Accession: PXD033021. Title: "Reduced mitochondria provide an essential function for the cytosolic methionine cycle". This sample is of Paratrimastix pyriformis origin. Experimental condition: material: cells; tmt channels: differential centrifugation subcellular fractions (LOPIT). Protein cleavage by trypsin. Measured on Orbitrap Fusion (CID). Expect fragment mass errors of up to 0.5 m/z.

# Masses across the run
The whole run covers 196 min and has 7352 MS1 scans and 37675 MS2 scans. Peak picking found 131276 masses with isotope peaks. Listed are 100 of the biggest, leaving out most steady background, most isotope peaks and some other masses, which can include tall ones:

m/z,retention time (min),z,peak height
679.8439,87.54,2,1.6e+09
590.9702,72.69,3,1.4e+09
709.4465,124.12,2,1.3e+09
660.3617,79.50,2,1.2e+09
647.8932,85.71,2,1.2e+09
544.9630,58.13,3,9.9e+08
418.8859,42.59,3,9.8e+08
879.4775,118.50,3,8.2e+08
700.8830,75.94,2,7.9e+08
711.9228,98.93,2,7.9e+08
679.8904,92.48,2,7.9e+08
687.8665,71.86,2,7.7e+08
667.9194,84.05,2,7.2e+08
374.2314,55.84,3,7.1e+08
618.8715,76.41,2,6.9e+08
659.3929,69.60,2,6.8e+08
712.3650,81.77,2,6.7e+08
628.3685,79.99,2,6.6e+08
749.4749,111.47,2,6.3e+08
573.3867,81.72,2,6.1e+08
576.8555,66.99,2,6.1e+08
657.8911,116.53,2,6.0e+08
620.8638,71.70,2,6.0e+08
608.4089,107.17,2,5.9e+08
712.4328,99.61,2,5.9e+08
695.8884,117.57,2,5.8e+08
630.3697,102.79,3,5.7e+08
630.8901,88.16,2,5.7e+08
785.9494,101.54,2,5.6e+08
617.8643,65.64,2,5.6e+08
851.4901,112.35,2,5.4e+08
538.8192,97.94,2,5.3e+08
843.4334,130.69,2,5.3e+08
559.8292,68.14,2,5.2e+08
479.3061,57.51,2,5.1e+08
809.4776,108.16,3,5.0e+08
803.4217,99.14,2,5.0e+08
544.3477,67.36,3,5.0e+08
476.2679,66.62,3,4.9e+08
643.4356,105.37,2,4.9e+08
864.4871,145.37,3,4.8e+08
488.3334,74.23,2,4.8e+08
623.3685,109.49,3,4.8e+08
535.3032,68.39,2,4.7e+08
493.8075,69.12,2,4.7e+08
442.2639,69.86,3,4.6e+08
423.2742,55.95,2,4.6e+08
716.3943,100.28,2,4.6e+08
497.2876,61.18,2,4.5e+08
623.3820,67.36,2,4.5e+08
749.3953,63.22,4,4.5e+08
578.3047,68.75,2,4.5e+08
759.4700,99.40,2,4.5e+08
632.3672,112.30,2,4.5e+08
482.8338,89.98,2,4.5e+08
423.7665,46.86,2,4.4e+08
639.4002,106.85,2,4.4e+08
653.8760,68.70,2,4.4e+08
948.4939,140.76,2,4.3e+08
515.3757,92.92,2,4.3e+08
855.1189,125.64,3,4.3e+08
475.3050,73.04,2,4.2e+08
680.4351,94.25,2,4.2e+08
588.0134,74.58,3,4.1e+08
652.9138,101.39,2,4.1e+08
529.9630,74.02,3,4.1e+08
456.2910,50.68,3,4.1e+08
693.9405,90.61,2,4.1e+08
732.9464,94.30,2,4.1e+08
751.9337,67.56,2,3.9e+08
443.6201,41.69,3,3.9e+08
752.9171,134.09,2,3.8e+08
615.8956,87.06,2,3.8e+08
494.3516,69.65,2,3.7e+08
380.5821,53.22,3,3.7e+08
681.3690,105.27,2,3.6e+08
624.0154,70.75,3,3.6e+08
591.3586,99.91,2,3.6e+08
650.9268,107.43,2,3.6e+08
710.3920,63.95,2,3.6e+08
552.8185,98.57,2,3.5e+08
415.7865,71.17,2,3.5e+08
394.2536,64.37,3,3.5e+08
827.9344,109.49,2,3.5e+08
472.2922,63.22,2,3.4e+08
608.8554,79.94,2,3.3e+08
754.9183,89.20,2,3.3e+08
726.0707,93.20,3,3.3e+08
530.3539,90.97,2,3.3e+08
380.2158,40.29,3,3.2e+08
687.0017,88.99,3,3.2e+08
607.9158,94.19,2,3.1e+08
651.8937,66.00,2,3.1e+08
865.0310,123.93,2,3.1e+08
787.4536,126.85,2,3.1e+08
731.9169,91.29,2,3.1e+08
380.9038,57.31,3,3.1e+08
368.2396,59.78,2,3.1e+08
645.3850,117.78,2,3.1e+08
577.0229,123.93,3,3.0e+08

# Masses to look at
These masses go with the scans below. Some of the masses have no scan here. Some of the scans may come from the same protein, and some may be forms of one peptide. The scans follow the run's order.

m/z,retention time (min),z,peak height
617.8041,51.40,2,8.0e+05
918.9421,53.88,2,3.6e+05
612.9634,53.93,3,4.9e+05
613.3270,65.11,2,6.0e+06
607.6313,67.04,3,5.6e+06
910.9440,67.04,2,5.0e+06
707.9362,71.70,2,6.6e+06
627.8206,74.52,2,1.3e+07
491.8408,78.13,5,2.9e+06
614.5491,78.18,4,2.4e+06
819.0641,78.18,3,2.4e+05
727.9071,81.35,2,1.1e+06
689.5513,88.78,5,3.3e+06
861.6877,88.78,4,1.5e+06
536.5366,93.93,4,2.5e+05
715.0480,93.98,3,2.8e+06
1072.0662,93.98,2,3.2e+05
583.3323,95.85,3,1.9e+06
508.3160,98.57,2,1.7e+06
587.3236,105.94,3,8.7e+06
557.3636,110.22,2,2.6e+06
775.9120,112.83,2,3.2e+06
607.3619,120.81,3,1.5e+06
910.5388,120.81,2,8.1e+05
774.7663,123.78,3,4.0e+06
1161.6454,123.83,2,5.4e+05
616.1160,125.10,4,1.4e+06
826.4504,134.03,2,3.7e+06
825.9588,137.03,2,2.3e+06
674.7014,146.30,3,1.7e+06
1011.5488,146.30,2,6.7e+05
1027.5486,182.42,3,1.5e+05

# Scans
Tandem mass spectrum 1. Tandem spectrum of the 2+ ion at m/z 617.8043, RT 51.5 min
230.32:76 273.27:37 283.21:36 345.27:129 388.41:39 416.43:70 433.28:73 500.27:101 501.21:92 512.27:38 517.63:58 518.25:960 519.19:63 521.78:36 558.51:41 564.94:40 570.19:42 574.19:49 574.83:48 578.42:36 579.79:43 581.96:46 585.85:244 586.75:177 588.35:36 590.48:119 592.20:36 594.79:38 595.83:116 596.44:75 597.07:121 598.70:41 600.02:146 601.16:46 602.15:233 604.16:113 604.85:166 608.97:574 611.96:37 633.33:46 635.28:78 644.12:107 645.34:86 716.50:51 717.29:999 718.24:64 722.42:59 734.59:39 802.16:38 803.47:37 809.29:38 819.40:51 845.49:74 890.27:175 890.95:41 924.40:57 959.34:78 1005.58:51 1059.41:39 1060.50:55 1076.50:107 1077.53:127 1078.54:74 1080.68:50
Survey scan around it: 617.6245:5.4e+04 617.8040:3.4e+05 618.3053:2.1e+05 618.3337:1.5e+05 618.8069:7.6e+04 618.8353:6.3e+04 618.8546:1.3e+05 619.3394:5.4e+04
First choice: (tmt)-DAWDQNTR
Reliability: 99%
Protein: Radial spoke protein 11 (PAPYR_3325, A0ABQ8UMA9)
Fragment assignments:
| m/z | ion |
|---|---|
| 717.29 | b4+ |
| 518.25 | y4+ |
| 608.97 | precursor-H2O++ |
| 602.15 | b3+ |
| 890.27 | y7+ |
| 345.27 | b1+ |
| 500.27 | y4-H2O+ |
| 959.34 | b6+ |
| 845.49 | b5+ |
| 718.24 | b4+ M+1 |
| 519.19 | y4+ M+1 |
| 1060.50 | b7+ |
| 819.40 | y6+ |
| 574.19 | a3+ |
| 633.33 | y5+ |

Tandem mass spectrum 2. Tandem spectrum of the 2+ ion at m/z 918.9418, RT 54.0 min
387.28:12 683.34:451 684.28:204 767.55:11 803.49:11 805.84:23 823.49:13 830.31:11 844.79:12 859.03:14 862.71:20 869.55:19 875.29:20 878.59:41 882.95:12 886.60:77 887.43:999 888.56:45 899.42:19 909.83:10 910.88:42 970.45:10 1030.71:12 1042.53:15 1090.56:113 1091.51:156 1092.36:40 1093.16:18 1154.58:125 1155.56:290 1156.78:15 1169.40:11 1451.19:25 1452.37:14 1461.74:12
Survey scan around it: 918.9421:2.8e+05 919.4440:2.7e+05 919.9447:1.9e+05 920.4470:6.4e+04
First choice: (tmt)-M(ox)QYQAATDPAQPDR
Reliability: 90%
Protein: phenylalanine--tRNA ligase (PAPYR_881, A0ABQ8UT16)
Fragment assignments:
| m/z | ion |
|---|---|
| 683.34 | y6+ |
| 684.28 | y6+ M+1 |
| 1154.58 | b8+ |

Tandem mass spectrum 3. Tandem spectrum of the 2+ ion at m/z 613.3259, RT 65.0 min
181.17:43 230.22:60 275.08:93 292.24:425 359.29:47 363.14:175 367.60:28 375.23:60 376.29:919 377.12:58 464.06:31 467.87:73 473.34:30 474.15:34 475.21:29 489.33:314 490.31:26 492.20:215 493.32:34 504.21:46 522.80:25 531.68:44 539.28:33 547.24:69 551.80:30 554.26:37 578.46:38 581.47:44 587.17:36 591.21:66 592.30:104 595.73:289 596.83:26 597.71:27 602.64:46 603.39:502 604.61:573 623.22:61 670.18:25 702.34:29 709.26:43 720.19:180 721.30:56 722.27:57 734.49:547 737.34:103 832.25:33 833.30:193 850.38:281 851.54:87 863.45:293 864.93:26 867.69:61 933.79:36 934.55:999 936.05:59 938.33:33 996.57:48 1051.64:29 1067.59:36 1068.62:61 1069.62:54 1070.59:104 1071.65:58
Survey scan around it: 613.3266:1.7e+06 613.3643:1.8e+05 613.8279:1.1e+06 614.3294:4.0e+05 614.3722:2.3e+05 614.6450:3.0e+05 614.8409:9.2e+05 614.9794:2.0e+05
First choice: YQAEMNLK(tmt)
Reliability: 99%
Protein: 60S ribosomal protein RL27 (PAPYR_1098, A0ABQ8UVH3)
Fragment assignments:
| m/z | ion |
|---|---|
| 934.55 | y6+ |
| 376.29 | y1+ |
| 604.61 | precursor-H2O++ |
| 734.49 | y4+ |
| 603.39 | y3+ |
| 292.24 | b2+ |
| 489.33 | y2+ |
| 863.45 | y5+ |
| 850.38 | b7+ |
| 492.20 | b4+ |
| 833.30 | b7-NH3+ |
| 720.19 | b6-NH3+ |
| 363.14 | b3+ |
| 737.34 | b6+ |
| 275.08 | b2-NH3+ |
| 851.54 | b7+ M+1 |
| 467.87 | y6++ |
| 623.22 | b5+ |
| 377.12 | y1+ M+1 |
| 721.30 | b6-NH3+ M+1 |
| 359.29 | y1-NH3+ |
| 709.26 | a6+ |
| 474.15 | b4-H2O+ |
| 493.32 | b4+ M+1 |
| 490.31 | y2+ M+1 |

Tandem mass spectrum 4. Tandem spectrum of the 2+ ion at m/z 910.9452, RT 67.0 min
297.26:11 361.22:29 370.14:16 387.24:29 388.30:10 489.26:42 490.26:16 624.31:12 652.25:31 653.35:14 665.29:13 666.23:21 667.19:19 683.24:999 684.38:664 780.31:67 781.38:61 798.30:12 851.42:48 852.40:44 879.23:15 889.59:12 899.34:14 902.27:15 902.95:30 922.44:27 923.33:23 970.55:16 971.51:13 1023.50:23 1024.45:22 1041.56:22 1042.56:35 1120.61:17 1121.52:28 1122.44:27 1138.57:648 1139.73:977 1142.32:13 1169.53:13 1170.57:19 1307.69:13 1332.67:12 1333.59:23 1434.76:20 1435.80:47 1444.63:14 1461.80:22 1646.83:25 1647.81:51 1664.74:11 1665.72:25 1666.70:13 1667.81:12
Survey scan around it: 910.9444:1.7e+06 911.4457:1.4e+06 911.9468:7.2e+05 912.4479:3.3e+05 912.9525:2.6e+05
First choice: (tmt)-MQYQAATDPAQPDR
Reliability: 99%
Protein: phenylalanine--tRNA ligase (PAPYR_881, A0ABQ8UT16)
Fragment assignments:
| m/z | ion |
|---|---|
| 683.24 | y6+ |
| 1138.57 | b8+ |
| 851.42 | b5+ |
| 489.26 | b2+ |
| 652.25 | b3+ |
| 361.22 | b1+ |
| 387.24 | y3+ |
| 1121.52 | b8-NH3+ |
| 922.44 | b6+ |
| 1646.83 | b13+ |
| 1041.56 | y10+ |
| 666.23 | y6-NH3+ |
| 490.26 | b2+ M+1 |
| 653.35 | b3+ M+1 |
| 624.31 | a3+ |
| 388.30 | y3+ M+1 |

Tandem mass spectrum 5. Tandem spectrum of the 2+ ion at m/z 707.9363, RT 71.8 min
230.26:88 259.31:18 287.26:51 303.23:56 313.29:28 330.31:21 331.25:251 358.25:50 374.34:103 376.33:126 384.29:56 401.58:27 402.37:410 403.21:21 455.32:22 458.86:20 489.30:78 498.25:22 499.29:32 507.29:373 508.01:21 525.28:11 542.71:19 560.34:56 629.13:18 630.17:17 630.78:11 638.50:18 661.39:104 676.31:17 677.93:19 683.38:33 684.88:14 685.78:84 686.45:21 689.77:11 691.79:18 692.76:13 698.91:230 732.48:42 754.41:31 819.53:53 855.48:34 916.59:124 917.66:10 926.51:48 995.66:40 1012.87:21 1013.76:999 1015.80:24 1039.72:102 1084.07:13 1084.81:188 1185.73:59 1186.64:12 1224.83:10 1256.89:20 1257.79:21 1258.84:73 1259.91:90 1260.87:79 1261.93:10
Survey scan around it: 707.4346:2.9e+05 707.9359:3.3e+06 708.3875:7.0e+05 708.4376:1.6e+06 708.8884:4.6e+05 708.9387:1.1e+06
First choice: (tmt)-TAPPSATALK(tmt)
Reliability: 99%
Protein: Kinesin-associated protein 3 (PAPYR_283, A0ABQ8UZ41)
Fragment assignments:
| m/z | ion |
|---|---|
| 1013.76 | y8+ |
| 402.37 | b2+ |
| 507.29 | y8++ |
| 331.25 | b1+ |
| 698.91 | precursor-H2O++ |
| 1084.81 | y9+ |
| 376.33 | y1+ |
| 916.59 | y7+ |
| 661.39 | y4+ |
| 374.34 | a2+ |
| 1039.72 | b9+ |
| 489.30 | y2+ |
| 560.34 | y3+ |
| 384.29 | b2-H2O+ |
| 303.23 | a1+ |
| 819.53 | y6+ |
| 926.51 | b8+ |
| 732.48 | y5+ |
| 995.66 | y8-H2O+ |
| 855.48 | b7+ |
| 683.38 | b5+ |
| 499.29 | b3+ |
| 754.41 | b6+ |
| 403.21 | b2+ M+1 |
| 917.66 | y7+ M+1 |

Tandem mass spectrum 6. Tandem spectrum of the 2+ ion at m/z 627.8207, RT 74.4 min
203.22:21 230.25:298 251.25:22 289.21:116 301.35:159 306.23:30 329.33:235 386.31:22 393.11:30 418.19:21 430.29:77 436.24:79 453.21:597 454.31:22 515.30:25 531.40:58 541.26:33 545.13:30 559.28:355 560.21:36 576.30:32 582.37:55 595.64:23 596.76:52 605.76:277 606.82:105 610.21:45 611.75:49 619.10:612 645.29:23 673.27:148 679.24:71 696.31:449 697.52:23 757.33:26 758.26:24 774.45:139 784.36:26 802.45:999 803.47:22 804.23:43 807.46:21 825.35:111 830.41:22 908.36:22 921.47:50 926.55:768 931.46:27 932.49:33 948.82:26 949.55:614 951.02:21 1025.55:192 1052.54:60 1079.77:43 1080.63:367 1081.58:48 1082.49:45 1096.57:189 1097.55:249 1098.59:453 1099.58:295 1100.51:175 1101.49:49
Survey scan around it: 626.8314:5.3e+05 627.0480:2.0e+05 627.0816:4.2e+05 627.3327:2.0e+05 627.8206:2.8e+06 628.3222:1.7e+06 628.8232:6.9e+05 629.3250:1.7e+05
First choice: (tmt)-VTENEFMR
Reliability: 99%
Protein: a variant or close relative of Uncharacterized protein (PAPYR_7484, A0ABQ8UD26)
Fragment assignments:
| m/z | ion |
|---|---|
| 802.45 | b5+ |
| 926.55 | y7+ |
| 949.55 | b6+ |
| 619.10 | precursor-H2O++ |
| 453.21 | y3+ |
| 696.31 | y5+ |
| 1080.63 | b7+ |
| 559.28 | b3+ |
| 329.33 | b1+ |
| 301.35 | a1+ |
| 673.27 | b4+ |
| 774.45 | a5+ |
| 289.21 | y2-NH3+ |
| 825.35 | y6+ |
| 436.24 | y3-NH3+ |
| 430.29 | b2+ |
| 679.24 | y5-NH3+ |
| 1052.54 | a7+ |
| 531.40 | a3+ |
| 582.37 | y4+ |
| 921.47 | a6+ |
| 1081.58 | b7+ M+1 |
| 560.21 | b3+ M+1 |
| 541.26 | b3-H2O+ |
| 932.49 | b6-NH3+ |
| 306.23 | y2+ |
| 931.46 | b6-H2O+ |
| 784.36 | b5-H2O+ |
| 908.36 | y7-H2O+ |
| 803.47 | b5+ M+1 |
| 454.31 | y3+ M+1 |
| 807.46 | y6-H2O+ |

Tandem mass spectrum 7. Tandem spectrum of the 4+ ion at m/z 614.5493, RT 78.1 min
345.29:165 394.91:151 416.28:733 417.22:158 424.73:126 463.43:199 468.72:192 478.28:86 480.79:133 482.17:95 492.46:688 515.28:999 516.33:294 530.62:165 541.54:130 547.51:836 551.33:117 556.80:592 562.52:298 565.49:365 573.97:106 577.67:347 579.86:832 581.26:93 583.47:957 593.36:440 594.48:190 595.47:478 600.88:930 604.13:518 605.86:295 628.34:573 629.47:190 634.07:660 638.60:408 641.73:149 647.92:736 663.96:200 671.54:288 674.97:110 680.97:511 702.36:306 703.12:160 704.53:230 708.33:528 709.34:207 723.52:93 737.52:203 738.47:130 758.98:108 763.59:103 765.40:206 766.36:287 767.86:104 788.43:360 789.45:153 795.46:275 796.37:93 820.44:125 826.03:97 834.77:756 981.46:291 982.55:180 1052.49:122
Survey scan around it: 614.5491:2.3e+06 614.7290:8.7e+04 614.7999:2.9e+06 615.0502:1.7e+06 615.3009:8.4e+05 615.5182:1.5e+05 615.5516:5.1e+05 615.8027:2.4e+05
First choice: (tmt)-TFDDGTDAHHFGHC(cam)LVAGIR
Reliability: 99%
Protein: 60S ribosomal protein RL27 (PAPYR_1098, A0ABQ8UVH3)
Fragment assignments:
| m/z | ion |
|---|---|
| 515.28 | y5+ |
| 583.47 | y16+++ |
| 834.77 | b13++ |
| 647.92 | b15+++ |
| 416.28 | y4+ |
| 634.07 | y11++ |
| 628.34 | y6+ |
| 708.33 | b4+ |
| 680.97 | b16+++ |
| 595.47 | b9++ |
| 593.36 | b3+ |
| 565.49 | y10++ |
| 788.43 | y7+ |
| 702.36 | y12++ |
| 516.33 | y5+ M+1 |
| 981.46 | b7+ |
| 795.46 | y14++ |
| 709.34 | b4+ M+1 |
| 765.40 | b5+ |
| 737.52 | b11++ |
| 663.96 | b10++ |
| 463.43 | y8++ |
| 594.48 | b3+ M+1 |
| 629.47 | y6+ M+1 |
| 982.55 | y9+ |
| 345.29 | y3+ |
| 417.22 | y4+ M+1 |
| 789.45 | y7+ M+1 |
| 394.91 | y7++ |
| 1052.49 | b8+ |
| 478.28 | b2+ |

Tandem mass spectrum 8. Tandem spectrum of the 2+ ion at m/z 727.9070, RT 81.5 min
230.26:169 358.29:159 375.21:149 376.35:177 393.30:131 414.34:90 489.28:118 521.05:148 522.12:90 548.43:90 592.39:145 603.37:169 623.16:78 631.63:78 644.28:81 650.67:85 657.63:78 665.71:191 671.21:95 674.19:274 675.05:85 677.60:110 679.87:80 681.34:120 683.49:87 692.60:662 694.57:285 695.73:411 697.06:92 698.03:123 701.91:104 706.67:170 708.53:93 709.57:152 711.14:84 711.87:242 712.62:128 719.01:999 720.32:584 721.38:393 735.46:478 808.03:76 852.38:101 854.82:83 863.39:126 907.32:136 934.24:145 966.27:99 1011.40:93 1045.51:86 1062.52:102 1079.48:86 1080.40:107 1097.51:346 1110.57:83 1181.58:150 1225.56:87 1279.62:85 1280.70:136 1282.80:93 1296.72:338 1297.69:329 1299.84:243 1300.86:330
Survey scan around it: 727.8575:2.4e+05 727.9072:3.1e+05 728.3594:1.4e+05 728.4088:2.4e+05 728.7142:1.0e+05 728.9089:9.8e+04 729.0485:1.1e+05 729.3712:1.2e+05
Against scan 3, the neutral mass is about 229.16 Da heavier. The peaks in common include that scan's y1+, y2+, y3+, y5+ and y6+. Moved by the same mass: scan 3's b2+ to 521.05, b3+ to 592.39, b5+ to 852.38, b6+ to 966.27, b7+ to 1079.48.
First choice: (tmt)-YQAEMNLK(tmt)
Reliability: 99%
Protein: 60S ribosomal protein RL27 (PAPYR_1098, A0ABQ8UVH3)
Fragment assignments:
| m/z | ion |
|---|---|
| 719.01 | precursor-H2O++ |
| 376.35 | y1+ |
| 603.37 | y3+ |
| 358.29 | y1-H2O+ |
| 521.05 | b2+ |
| 934.24 | y6+ |
| 592.39 | b3+ |
| 393.30 | b1+ |
| 863.39 | y5+ |
| 489.28 | y2+ |
| 1062.52 | y7+ |
| 852.38 | b5+ |
| 966.27 | b6+ |
| 1079.48 | b7+ |
| 1045.51 | y7-NH3+ |

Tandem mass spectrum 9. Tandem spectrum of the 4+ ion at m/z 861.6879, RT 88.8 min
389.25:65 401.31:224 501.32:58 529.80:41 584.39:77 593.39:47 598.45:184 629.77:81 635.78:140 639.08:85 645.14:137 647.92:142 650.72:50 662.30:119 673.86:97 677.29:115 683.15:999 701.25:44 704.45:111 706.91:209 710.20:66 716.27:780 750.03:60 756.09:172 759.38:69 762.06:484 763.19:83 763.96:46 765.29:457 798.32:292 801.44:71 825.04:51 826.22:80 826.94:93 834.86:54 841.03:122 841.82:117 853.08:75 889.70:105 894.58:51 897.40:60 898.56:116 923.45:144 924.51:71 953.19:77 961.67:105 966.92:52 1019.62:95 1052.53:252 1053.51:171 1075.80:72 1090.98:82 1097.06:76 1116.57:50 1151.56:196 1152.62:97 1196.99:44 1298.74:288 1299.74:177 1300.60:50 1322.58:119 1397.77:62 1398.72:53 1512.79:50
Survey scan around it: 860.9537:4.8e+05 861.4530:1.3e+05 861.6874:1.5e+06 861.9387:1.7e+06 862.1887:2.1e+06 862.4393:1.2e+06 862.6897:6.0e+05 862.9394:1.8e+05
First choice: (tmt)-K(tmt)VDAEGHVLDEGSHNVFVEC(cam)TGTDLTR
Reliability: 99%
Protein: phenylalanine--tRNA ligase (PAPYR_881, A0ABQ8UT16)
Fragment assignments:
| m/z | ion |
|---|---|
| 683.15 | b15+++ |
| 716.27 | b16+++ |
| 762.06 | b10++ |
| 765.29 | b17+++ |
| 798.32 | b18+++ |
| 1298.74 | y11+ |
| 1052.53 | y9+ |
| 401.31 | b3++ |
| 1151.56 | y10+ |
| 598.45 | b7++ or y16+++ |
| 1299.74 | y11+ M+1 |
| 1053.51 | y9+ M+1 |
| 923.45 | y8+ |
| 647.92 | b8++ |
| 645.14 | b14+++ |
| 662.30 | y6+ |
| 1322.58 | y24++ |
| 898.56 | b13++ |
| 704.45 | b9++ |
| 889.70 | b13-H2O++ |
| 961.67 | y17++ |
| 1152.62 | y10+ M+1 |
| 826.94 | b11++ |
| 1075.80 | y19++ |
| 801.44 | b3+ |
| 924.51 | y8+ M+1 |
| 389.25 | y3+ |
| 1397.77 | y12+ |
| 897.40 | y16++ |
| 501.32 | b5++ |
| 1398.72 | y12+ M+1 |
| 966.92 | b14++ |
| 825.04 | y14++ |
| 529.80 | b6++ |

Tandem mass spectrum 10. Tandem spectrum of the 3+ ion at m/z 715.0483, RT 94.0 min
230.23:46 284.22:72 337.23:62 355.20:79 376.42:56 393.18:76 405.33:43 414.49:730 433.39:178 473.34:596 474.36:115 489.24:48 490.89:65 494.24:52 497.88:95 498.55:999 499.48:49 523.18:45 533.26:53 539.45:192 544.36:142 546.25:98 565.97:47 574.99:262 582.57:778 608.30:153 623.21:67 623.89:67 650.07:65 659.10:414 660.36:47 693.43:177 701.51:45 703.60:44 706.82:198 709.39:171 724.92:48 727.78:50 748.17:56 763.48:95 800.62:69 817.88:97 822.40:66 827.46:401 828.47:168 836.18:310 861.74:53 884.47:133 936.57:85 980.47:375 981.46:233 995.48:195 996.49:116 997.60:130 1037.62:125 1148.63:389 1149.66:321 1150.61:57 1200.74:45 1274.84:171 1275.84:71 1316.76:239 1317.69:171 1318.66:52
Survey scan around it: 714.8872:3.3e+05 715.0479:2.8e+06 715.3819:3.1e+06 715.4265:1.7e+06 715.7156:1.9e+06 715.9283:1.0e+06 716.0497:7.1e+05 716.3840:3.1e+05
First choice: (tmt)-FGVTC(cam)GEPAPAPADAPK(tmt)
Reliability: 99%
Protein: phenylalanine--tRNA ligase (PAPYR_881, A0ABQ8UT16)
Fragment assignments:
| m/z | ion |
|---|---|
| 498.55 | y8++ |
| 582.57 | y10++ |
| 414.49 | y6++ |
| 473.34 | y2+ |
| 659.10 | b11++ |
| 827.46 | y6+ |
| 1148.63 | b9+ |
| 980.47 | b7+ |
| 1149.66 | b9+ M+1 |
| 836.18 | b15++ |
| 574.99 | b9++ |
| 1316.76 | b11+ |
| 981.46 | b7+ M+1 |
| 995.48 | y8+ |
| 539.45 | b8++ |
| 709.39 | precursor-H2O+++ |
| 1317.69 | b11+ M+1 |
| 828.47 | y6+ M+1 |
| 544.36 | y3+ |
| 996.49 | y8+ M+1 |
| 474.36 | y2+ M+1 |
| 800.62 | b14++ |
| 623.21 | b10++ |
| 533.26 | b3+ |
| 489.24 | y8-H2O++ |
| 565.97 | b9-H2O++ |

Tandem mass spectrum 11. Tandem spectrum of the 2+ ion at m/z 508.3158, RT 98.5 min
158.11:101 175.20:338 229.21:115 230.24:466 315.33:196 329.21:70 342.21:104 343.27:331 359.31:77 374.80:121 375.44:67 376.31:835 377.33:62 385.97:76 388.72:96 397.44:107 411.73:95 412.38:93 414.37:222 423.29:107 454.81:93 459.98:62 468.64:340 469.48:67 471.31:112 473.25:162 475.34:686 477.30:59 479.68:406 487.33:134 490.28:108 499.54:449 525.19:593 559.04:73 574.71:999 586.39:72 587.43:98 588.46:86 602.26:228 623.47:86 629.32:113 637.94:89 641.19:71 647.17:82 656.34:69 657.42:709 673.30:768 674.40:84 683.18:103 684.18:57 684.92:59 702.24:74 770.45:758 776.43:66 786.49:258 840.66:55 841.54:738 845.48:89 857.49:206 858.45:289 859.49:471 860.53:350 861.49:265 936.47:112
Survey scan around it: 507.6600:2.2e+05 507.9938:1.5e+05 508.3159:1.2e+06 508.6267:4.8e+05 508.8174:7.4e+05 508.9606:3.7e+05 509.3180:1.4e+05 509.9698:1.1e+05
First choice: (tmt)-IAGWLAR
Reliability: 99%
Protein: Adhesive plaque matrix protein (PAPYR_3585, A0ABQ8ULY4)
Fragment assignments:
| m/z | ion |
|---|---|
| 673.30 | y6+ |
| 770.45 | b5+ |
| 841.54 | b6+ |
| 657.42 | b4+ |
| 499.54 | precursor-H2O++ |
| 175.20 | y1+ |
| 343.27 | b1+ |
| 602.26 | y5+ |
| 414.37 | b2+ |
| 315.33 | a1+ |
| 229.21 | y2-NH3+ |
| 471.31 | b3+ |
| 342.21 | y3-NH3+ |
| 158.11 | y1-NH3+ |
| 674.40 | y6+ M+1 |
| 359.31 | y3+ |
| 656.34 | y6-NH3+ |

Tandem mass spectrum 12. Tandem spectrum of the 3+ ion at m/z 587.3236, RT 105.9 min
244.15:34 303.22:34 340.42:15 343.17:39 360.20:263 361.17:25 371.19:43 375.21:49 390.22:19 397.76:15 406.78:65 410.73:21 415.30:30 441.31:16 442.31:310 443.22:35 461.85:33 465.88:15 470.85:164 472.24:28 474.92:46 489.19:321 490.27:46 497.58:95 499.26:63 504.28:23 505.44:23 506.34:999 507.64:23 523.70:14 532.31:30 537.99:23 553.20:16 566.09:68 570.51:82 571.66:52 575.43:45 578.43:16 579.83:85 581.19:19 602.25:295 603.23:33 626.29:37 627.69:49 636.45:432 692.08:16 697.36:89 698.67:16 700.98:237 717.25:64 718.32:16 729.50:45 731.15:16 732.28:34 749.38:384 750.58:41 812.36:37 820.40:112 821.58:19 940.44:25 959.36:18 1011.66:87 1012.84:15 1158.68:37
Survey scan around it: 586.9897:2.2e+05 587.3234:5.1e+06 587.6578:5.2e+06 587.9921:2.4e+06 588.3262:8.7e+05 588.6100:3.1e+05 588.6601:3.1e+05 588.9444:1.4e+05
First choice: (tmt)-LVPSADQAFIEGQR
Reliability: 99%
Protein: phenylalanine--tRNA ligase (PAPYR_881, A0ABQ8UT16)
Fragment assignments:
| m/z | ion |
|---|---|
| 506.34 | b8++ |
| 636.45 | b10++ |
| 749.38 | y6+ |
| 489.19 | y4+ |
| 442.31 | b2+ |
| 602.25 | y5+ |
| 360.20 | y3+ |
| 700.98 | b11++ |
| 470.85 | b7++ |
| 820.40 | y7+ |
| 497.58 | b8-H2O++ |
| 697.36 | b5+ |
| 1011.66 | b8+ |
| 579.83 | b9++ |
| 375.21 | y6++ |
| 474.92 | y8++ |
| 490.27 | y4+ M+1 |
| 729.50 | b12++ |
| 1158.68 | b9+ |
| 626.29 | b4+ |
| 812.36 | b6+ |
| 443.22 | b2+ M+1 |
| 303.22 | y2+ |
| 603.23 | y5+ M+1 |
| 461.85 | b7-H2O++ |
| 532.31 | y9++ |
| 472.24 | y4-NH3+ |
| 940.44 | b7+ |
| 361.17 | y3+ M+1 |
| 410.73 | y7++ |
| 821.58 | y7+ M+1 |
| 1012.84 | b8+ M+1 |

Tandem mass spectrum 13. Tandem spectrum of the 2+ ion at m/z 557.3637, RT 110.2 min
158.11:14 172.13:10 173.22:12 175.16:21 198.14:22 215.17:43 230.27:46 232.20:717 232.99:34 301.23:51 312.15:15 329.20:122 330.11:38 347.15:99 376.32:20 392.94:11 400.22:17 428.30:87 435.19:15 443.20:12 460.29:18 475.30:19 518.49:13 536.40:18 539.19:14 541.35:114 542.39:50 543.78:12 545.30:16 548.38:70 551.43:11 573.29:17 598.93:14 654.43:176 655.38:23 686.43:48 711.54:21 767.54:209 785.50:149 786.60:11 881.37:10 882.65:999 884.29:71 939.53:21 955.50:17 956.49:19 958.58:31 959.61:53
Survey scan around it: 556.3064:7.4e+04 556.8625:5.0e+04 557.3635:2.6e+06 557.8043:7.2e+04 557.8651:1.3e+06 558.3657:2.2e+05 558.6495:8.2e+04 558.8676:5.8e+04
First choice: (tmt)-VVILLN(deam)GR
Reliability: 99%
Protein: 60S ribosomal protein RL27 (PAPYR_1098, A0ABQ8UVH3)
Fragment assignments:
| m/z | ion |
|---|---|
| 882.65 | b6+ |
| 232.20 | y2+ |
| 767.54 | b5+ |
| 654.43 | b4+ |
| 785.50 | y7+ |
| 329.20 | b1+ |
| 541.35 | b3+ |
| 347.15 | y3+ |
| 428.30 | b2+ |
| 548.38 | precursor-H2O++ |
| 301.23 | a1+ |
| 542.39 | b3+ M+1 |
| 686.43 | y6+ |
| 215.17 | y2-NH3+ |
| 655.38 | b4+ M+1 |
| 939.53 | b7+ |
| 175.16 | y1+ |
| 786.60 | y7+ M+1 |

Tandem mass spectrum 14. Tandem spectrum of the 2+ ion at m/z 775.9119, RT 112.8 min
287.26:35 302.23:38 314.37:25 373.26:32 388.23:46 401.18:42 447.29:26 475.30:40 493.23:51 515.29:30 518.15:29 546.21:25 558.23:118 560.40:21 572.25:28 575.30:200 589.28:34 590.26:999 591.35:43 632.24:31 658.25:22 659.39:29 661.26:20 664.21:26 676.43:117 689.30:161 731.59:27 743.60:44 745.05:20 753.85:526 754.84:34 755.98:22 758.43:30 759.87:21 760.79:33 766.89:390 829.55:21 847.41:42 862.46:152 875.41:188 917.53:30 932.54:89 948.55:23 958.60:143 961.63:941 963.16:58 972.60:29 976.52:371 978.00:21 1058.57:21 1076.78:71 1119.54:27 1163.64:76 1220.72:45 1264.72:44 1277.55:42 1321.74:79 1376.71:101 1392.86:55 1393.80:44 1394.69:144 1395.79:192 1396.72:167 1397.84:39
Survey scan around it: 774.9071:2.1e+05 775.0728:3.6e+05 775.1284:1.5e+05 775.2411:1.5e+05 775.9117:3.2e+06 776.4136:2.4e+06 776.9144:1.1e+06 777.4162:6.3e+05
First choice: (tmt)-GTSDVWTPFGVR
Reliability: 99%
Protein: Kinesin-associated protein 3 (PAPYR_283, A0ABQ8UZ41)
Fragment assignments:
| m/z | ion |
|---|---|
| 590.26 | b4+ |
| 961.63 | y8+ |
| 766.89 | precursor-H2O++ |
| 976.52 | b7+ |
| 575.30 | y5+ |
| 875.41 | b6+ |
| 689.30 | b5+ |
| 862.46 | y7+ |
| 958.60 | b7-H2O+ |
| 558.23 | y5-NH3+ |
| 676.43 | y6+ |
| 1376.71 | b11+ |
| 1163.64 | y10+ |
| 388.23 | b2+ |
| 1220.72 | b9+ |
| 1264.72 | y11+ |
| 591.35 | b4+ M+1 |
| 1277.55 | b10+ |
| 475.30 | b3+ |
| 287.26 | b1+ |
| 659.39 | y6-NH3+ |
| 572.25 | b4-H2O+ |
| 447.29 | a3+ |
| 948.55 | a7+ |
| 1058.57 | y9-H2O+ |

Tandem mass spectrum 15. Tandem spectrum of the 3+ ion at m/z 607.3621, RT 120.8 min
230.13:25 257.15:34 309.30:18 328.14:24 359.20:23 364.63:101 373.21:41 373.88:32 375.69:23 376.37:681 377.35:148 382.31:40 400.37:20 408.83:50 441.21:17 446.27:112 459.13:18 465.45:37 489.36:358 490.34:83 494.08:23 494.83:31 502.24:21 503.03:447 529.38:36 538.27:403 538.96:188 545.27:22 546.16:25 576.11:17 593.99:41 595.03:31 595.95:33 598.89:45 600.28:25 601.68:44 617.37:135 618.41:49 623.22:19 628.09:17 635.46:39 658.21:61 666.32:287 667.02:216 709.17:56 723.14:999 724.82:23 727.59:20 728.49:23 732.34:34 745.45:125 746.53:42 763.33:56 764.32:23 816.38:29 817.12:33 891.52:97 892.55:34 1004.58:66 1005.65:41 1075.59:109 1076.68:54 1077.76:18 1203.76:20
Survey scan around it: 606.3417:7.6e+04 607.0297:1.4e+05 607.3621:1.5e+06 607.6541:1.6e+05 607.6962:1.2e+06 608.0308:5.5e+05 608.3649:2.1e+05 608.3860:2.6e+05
First choice: (tmt)-EYLQQLAQQIK(tmt)
Reliability: 99%
Protein: Radial spoke protein 11 (PAPYR_3325, A0ABQ8UMA9)
Fragment assignments:
| m/z | ion |
|---|---|
| 723.14 | b10++ |
| 376.37 | y1+ |
| 503.03 | b6++ |
| 538.27 | b7++ |
| 489.36 | y2+ |
| 666.32 | b9++ |
| 377.35 | y1+ M+1 |
| 617.37 | y3+ |
| 745.45 | y4+ |
| 446.27 | b5++ |
| 1075.59 | b7+ |
| 891.52 | b5+ |
| 490.34 | y2+ M+1 |
| 1004.58 | b6+ |
| 763.33 | b4+ |
| 1076.68 | b7+ M+1 |
| 408.83 | y5++ |
| 618.41 | y3+ M+1 |
| 746.53 | y4+ M+1 |
| 1005.65 | b6+ M+1 |
| 635.46 | b3+ |
| 465.45 | y6++ |
| 892.55 | b5+ M+1 |
| 728.49 | y4-NH3+ |
| 764.32 | b4+ M+1 |
| 359.20 | b1+ |

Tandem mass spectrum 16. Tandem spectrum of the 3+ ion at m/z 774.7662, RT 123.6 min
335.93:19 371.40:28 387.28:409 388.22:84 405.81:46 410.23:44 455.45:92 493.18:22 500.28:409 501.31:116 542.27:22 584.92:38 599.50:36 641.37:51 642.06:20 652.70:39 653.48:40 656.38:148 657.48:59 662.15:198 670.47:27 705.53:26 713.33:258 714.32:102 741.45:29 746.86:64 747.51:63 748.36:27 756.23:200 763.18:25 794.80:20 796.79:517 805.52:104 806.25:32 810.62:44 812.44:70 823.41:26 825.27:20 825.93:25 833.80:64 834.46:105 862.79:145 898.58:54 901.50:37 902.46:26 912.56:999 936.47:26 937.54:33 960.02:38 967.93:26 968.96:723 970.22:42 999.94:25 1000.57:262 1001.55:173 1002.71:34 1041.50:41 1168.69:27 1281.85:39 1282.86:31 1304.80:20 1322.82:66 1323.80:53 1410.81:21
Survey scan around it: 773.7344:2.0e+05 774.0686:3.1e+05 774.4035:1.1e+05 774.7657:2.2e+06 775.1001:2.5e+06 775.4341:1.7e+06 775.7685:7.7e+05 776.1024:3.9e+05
First choice: (tmt)-IAQQAC(cam)VPALQTVGGVLPDR
Reliability: 99%
Protein: phenylalanine--tRNA ligase (PAPYR_881, A0ABQ8UT16)
Fragment assignments:
| m/z | ion |
|---|---|
| 968.96 | b17++ |
| 796.79 | b13-H2O++ |
| 387.28 | y3+ |
| 500.28 | y4+ |
| 1000.57 | b7+ |
| 713.33 | y7+ |
| 756.23 | b12++ |
| 662.15 | y13++ |
| 1001.55 | b7+ M+1 |
| 656.38 | y6+ |
| 862.79 | b15++ |
| 501.31 | y4+ M+1 |
| 834.46 | b14++ |
| 805.52 | b13++ |
| 714.32 | y7+ M+1 |
| 388.22 | y3+ M+1 |
| 812.44 | y8+ |
| 1322.82 | y13+ |
| 657.48 | y6+ M+1 |
| 1323.80 | y13+ M+1 |
| 641.37 | b10++ |
| 1041.50 | y10+ |
| 1281.85 | b10+ |
| 901.50 | b6+ |
| 599.50 | y5+ |
| 1282.86 | b10+ M+1 |
| 741.45 | b5+ |
| 1168.69 | b9+ |
| 670.47 | b4+ |
| 902.46 | b6+ M+1 |
| 705.53 | b11++ |
| 542.27 | b3+ |
| 1304.80 | y13-H2O+ |

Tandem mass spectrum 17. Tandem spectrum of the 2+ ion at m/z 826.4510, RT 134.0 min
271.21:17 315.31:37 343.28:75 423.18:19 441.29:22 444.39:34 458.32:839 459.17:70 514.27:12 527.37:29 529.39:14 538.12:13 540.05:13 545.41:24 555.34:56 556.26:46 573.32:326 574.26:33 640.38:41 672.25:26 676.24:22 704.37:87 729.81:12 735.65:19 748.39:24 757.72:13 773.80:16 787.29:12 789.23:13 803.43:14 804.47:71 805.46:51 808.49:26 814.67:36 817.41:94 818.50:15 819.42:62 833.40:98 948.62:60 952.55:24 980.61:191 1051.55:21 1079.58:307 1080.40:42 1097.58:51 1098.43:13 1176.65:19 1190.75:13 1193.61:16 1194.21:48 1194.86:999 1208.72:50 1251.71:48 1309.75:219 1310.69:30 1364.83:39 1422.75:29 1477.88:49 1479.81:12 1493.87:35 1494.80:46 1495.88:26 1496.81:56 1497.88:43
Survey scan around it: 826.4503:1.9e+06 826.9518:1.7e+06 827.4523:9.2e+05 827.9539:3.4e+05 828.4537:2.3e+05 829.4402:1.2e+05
First choice: (tmt)-ITEMEFVN(deam)GIIR
Reliability: 50%
Other candidates: (tmt)-ITEMEFVN(deam)GILR (confidence 50%)
Protein: Uncharacterized protein (PAPYR_7484, A0ABQ8UD26)
Fragment assignments, assuming the first:
| m/z | ion |
|---|---|
| 1194.86 | b8+ |
| 458.32 | y4+ |
| 573.32 | y5+ or b3+ |
| 1079.58 | y9+ |
| 1309.75 | y11+ |
| 980.61 | b6+ |
| 833.40 | b5+ |
| 817.41 | precursor-H2O++ |
| 704.37 | b4+ |
| 343.28 | b1+ |
| 459.17 | y4+ M+1 |
| 819.42 | y7+ |
| 948.62 | y8+ |
| 1208.72 | y10+ |
| 1477.88 | b11+ |
| 1251.71 | b9+ |
| 1080.40 | y9+ M+1 |
| 1364.83 | b10+ |
| 315.31 | a1+ |
| 444.39 | b2+ |
| 1310.69 | y11+ M+1 |
| 672.25 | y6+ |
| 952.55 | a6+ |
| 545.41 | a3+ |
| 441.29 | y4-NH3+ |
| 1051.55 | a7+ |

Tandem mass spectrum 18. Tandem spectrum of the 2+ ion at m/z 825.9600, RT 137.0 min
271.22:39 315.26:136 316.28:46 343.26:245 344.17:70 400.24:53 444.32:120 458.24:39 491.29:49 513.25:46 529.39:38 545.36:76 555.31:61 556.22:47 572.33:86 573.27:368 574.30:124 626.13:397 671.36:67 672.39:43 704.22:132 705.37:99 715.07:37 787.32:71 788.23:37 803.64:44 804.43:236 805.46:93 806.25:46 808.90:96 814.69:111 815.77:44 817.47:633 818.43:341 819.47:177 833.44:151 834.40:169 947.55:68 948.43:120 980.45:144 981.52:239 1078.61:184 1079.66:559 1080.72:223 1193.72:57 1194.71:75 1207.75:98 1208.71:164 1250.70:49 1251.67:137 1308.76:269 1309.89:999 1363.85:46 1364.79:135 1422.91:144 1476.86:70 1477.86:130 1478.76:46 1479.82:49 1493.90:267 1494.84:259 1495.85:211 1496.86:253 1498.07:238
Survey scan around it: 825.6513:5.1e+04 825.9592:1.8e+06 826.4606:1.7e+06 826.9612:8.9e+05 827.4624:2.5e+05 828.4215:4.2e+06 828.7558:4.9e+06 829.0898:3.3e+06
First choice: (tmt)-ITEMEFVNGIIR
Reliability: 50%
Other candidates: (tmt)-ITEMEFVNGILR (confidence 50%)
Protein: Uncharacterized protein (PAPYR_7484, A0ABQ8UD26)
Fragment assignments, assuming the first:
| m/z | ion |
|---|---|
| 1079.66 | b7+ |
| 573.27 | b3+ |
| 1308.76 | y11+ |
| 343.26 | b1+ |
| 1080.72 | b7+ M+1 |
| 1078.61 | y9+ |
| 833.44 | b5+ |
| 980.45 | b6+ |
| 315.26 | a1+ |
| 704.22 | b4+ |
| 574.30 | b3+ M+1 |
| 444.32 | b2+ |
| 1207.75 | y10+ |
| 572.33 | y5+ |
| 545.36 | a3+ |
| 1476.86 | b11+ |
| 947.55 | y8+ |
| 671.36 | y6+ |
| 1193.72 | b8+ |
| 1250.70 | b9+ |
| 1363.85 | b10+ |
| 271.22 | y2-NH3+ |
| 458.24 | y4+ |

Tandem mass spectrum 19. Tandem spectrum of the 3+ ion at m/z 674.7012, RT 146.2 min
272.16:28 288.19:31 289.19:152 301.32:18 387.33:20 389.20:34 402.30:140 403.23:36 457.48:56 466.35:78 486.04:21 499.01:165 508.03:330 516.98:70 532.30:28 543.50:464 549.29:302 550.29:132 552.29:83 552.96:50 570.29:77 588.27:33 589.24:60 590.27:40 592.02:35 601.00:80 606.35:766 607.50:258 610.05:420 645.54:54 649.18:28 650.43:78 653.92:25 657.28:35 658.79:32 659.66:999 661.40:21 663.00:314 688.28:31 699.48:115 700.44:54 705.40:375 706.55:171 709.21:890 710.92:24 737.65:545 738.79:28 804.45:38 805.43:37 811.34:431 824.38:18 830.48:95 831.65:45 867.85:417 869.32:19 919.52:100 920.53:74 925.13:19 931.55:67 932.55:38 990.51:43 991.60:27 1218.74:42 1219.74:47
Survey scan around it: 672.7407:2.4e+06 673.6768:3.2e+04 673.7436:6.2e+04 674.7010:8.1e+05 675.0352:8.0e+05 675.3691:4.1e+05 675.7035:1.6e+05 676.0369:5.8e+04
First choice: (tmt)-AIGVEMTTADVVGFLNR
Reliability: 99%
Protein: phenylalanine--tRNA ligase (PAPYR_881, A0ABQ8UT16)
Fragment assignments:
| m/z | ion |
|---|---|
| 659.66 | b11++ |
| 709.21 | b12++ |
| 606.35 | y5+ |
| 737.65 | b13++ |
| 543.50 | b9-H2O++ |
| 811.34 | b14++ |
| 610.05 | b10++ |
| 867.85 | b15++ |
| 705.40 | y6+ |
| 508.03 | b8-H2O++ |
| 549.29 | y4+ |
| 607.50 | y5+ M+1 |
| 706.55 | y6+ M+1 |
| 289.19 | y2+ |
| 402.30 | y3+ |
| 550.29 | y4+ M+1 |
| 699.48 | b5+ |
| 919.52 | y8+ |
| 830.48 | b6+ |
| 552.29 | b9++ or b4-H2O+ |
| 601.00 | b10-H2O++ |
| 650.43 | b11-H2O++ |
| 570.29 | b4+ |
| 920.53 | y8+ M+1 |
| 516.98 | b8++ |
| 931.55 | b7+ |
| 700.44 | b5+ M+1 |
| 831.65 | b6+ M+1 |
| 990.51 | y9+ |
| 1218.74 | b10+ |
| 932.55 | b7+ M+1 |
| 804.45 | y7+ |
| 403.23 | y3+ M+1 |
| 272.16 | y2-NH3+ |
| 532.30 | y4-NH3+ |
| 991.60 | y9+ M+1 |
| 301.32 | b1+ |

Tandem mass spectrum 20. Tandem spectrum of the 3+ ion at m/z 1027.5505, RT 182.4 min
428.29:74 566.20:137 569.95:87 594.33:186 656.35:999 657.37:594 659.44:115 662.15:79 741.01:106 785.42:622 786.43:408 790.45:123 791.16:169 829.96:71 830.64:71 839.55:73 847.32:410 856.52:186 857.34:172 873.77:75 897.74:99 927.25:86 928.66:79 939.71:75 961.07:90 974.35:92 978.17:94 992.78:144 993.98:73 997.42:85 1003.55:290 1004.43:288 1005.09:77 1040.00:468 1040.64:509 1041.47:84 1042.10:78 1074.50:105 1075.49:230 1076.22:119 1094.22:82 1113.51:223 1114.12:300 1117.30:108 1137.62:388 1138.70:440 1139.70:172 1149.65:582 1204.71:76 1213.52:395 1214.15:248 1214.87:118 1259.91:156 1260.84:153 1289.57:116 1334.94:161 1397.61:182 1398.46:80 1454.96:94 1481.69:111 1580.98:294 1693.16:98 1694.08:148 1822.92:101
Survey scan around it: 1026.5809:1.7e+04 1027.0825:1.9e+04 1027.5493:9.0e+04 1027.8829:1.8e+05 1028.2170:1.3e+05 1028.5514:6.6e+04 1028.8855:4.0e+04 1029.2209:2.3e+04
First choice: (tmt)-SNYPFGELPVFVIEGQAFAEPSAILR
Reliability: 90%
Protein: Adhesive plaque matrix protein (PAPYR_3585, A0ABQ8ULY4)
Fragment assignments:
| m/z | ion |
|---|---|
| 656.35 | y6+ |
| 785.42 | y7+ |
| 1040.00 | b17++ |
| 847.32 | b13++ |
| 786.43 | y7+ M+1 |
| 1213.52 | b20++ |
| 1137.62 | b8+ |
| 1003.55 | y9+ |
| 856.52 | y8+ |
| 594.33 | b3+ |
| 1397.61 | b24++ |
| 790.45 | b12++ |
| 741.01 | b11++ |
| 1074.50 | y10+ |
| 839.55 | y8-NH3+ |

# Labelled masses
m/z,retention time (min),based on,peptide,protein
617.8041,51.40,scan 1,(tmt)-DAWDQNTR,Radial spoke protein 11 (A0ABQ8UMA9)
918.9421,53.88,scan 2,(tmt)-M(ox)QYQAATDPAQPDR,phenylalanine--tRNA ligase (A0ABQ8UT16)
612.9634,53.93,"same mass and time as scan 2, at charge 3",(tmt)-M(ox)QYQAATDPAQPDR,phenylalanine--tRNA ligase (A0ABQ8UT16)
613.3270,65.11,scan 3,YQAEMNLK(tmt),60S ribosomal protein RL27 (A0ABQ8UVH3)
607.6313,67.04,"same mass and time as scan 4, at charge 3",(tmt)-MQYQAATDPAQPDR,phenylalanine--tRNA ligase (A0ABQ8UT16)
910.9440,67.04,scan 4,(tmt)-MQYQAATDPAQPDR,phenylalanine--tRNA ligase (A0ABQ8UT16)
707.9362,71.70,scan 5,(tmt)-TAPPSATALK(tmt),Kinesin-associated protein 3 (A0ABQ8UZ41)
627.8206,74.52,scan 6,(tmt)-VTENEFMR,a variant or close relative of Uncharacterized protein (A0ABQ8UD26)
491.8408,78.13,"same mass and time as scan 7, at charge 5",(tmt)-TFDDGTDAHHFGHC(cam)LVAGIR,60S ribosomal protein RL27 (A0ABQ8UVH3)
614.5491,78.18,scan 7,(tmt)-TFDDGTDAHHFGHC(cam)LVAGIR,60S ribosomal protein RL27 (A0ABQ8UVH3)
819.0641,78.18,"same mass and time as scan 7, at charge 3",(tmt)-TFDDGTDAHHFGHC(cam)LVAGIR,60S ribosomal protein RL27 (A0ABQ8UVH3)
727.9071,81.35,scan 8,(tmt)-YQAEMNLK(tmt),60S ribosomal protein RL27 (A0ABQ8UVH3)
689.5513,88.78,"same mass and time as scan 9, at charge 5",(tmt)-K(tmt)VDAEGHVLDEGSHNVFVEC(cam)TGTDLTR,phenylalanine--tRNA ligase (A0ABQ8UT16)
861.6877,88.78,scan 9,(tmt)-K(tmt)VDAEGHVLDEGSHNVFVEC(cam)TGTDLTR,phenylalanine--tRNA ligase (A0ABQ8UT16)
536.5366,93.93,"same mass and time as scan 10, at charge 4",(tmt)-FGVTC(cam)GEPAPAPADAPK(tmt),phenylalanine--tRNA ligase (A0ABQ8UT16)
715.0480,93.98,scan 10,(tmt)-FGVTC(cam)GEPAPAPADAPK(tmt),phenylalanine--tRNA ligase (A0ABQ8UT16)
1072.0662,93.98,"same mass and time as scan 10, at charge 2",(tmt)-FGVTC(cam)GEPAPAPADAPK(tmt),phenylalanine--tRNA ligase (A0ABQ8UT16)
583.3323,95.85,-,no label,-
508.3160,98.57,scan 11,(tmt)-IAGWLAR,Adhesive plaque matrix protein (A0ABQ8ULY4)
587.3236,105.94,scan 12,(tmt)-LVPSADQAFIEGQR,phenylalanine--tRNA ligase (A0ABQ8UT16)
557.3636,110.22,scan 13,(tmt)-VVILLN(deam)GR,60S ribosomal protein RL27 (A0ABQ8UVH3)
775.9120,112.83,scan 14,(tmt)-GTSDVWTPFGVR,Kinesin-associated protein 3 (A0ABQ8UZ41)
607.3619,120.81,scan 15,(tmt)-EYLQQLAQQIK(tmt),Radial spoke protein 11 (A0ABQ8UMA9)
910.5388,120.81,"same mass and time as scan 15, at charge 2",(tmt)-EYLQQLAQQIK(tmt),Radial spoke protein 11 (A0ABQ8UMA9)
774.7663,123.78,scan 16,(tmt)-IAQQAC(cam)VPALQTVGGVLPDR,phenylalanine--tRNA ligase (A0ABQ8UT16)
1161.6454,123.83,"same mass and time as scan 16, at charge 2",(tmt)-IAQQAC(cam)VPALQTVGGVLPDR,phenylalanine--tRNA ligase (A0ABQ8UT16)
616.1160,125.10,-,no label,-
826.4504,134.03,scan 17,(tmt)-ITEMEFVN(deam)GIIR (I or L uncertain),Uncharacterized protein (A0ABQ8UD26)
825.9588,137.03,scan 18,(tmt)-ITEMEFVNGIIR (I or L uncertain),Uncharacterized protein (A0ABQ8UD26)
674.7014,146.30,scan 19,(tmt)-AIGVEMTTADVVGFLNR,phenylalanine--tRNA ligase (A0ABQ8UT16)
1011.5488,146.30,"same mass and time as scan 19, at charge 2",(tmt)-AIGVEMTTADVVGFLNR,phenylalanine--tRNA ligase (A0ABQ8UT16)
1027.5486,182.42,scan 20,(tmt)-SNYPFGELPVFVIEGQAFAEPSAILR,Adhesive plaque matrix protein (A0ABQ8ULY4)

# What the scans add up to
- Scans 1 and 15: 2 peptides of Radial spoke protein 11 (PAPYR_3325, A0ABQ8UMA9). These scans cover residues 20-27 and 193-203 of its 229 residues.
- Scans 2, 4, 9, 10, 12, 16 and 19: 6 peptides of phenylalanine--tRNA ligase (PAPYR_881, A0ABQ8UT16). These scans cover residues 239-265, 318-348, 379-398, 510-526 and 536-549 of its 610 residues.
- Scans 3, 7, 8 and 13: 3 peptides of 60S ribosomal protein RL27 (PAPYR_1098, A0ABQ8UVH3). These scans cover residues 9-16, 27-46 and 84-91 of its 134 residues.
- Scans 5 and 14: 2 peptides of Kinesin-associated protein 3 (PAPYR_283, A0ABQ8UZ41). These scans cover residues 529-550 of its 1689 residues.
- Scans 6, 17 and 18: 2 peptides of Uncharacterized protein (PAPYR_7484, A0ABQ8UD26) or of its close relatives.
- Scans 11 and 20: 2 peptides of Adhesive plaque matrix protein (PAPYR_3585, A0ABQ8ULY4). These scans cover residues 1869-1894 and 2012-2018 of its 2024 residues.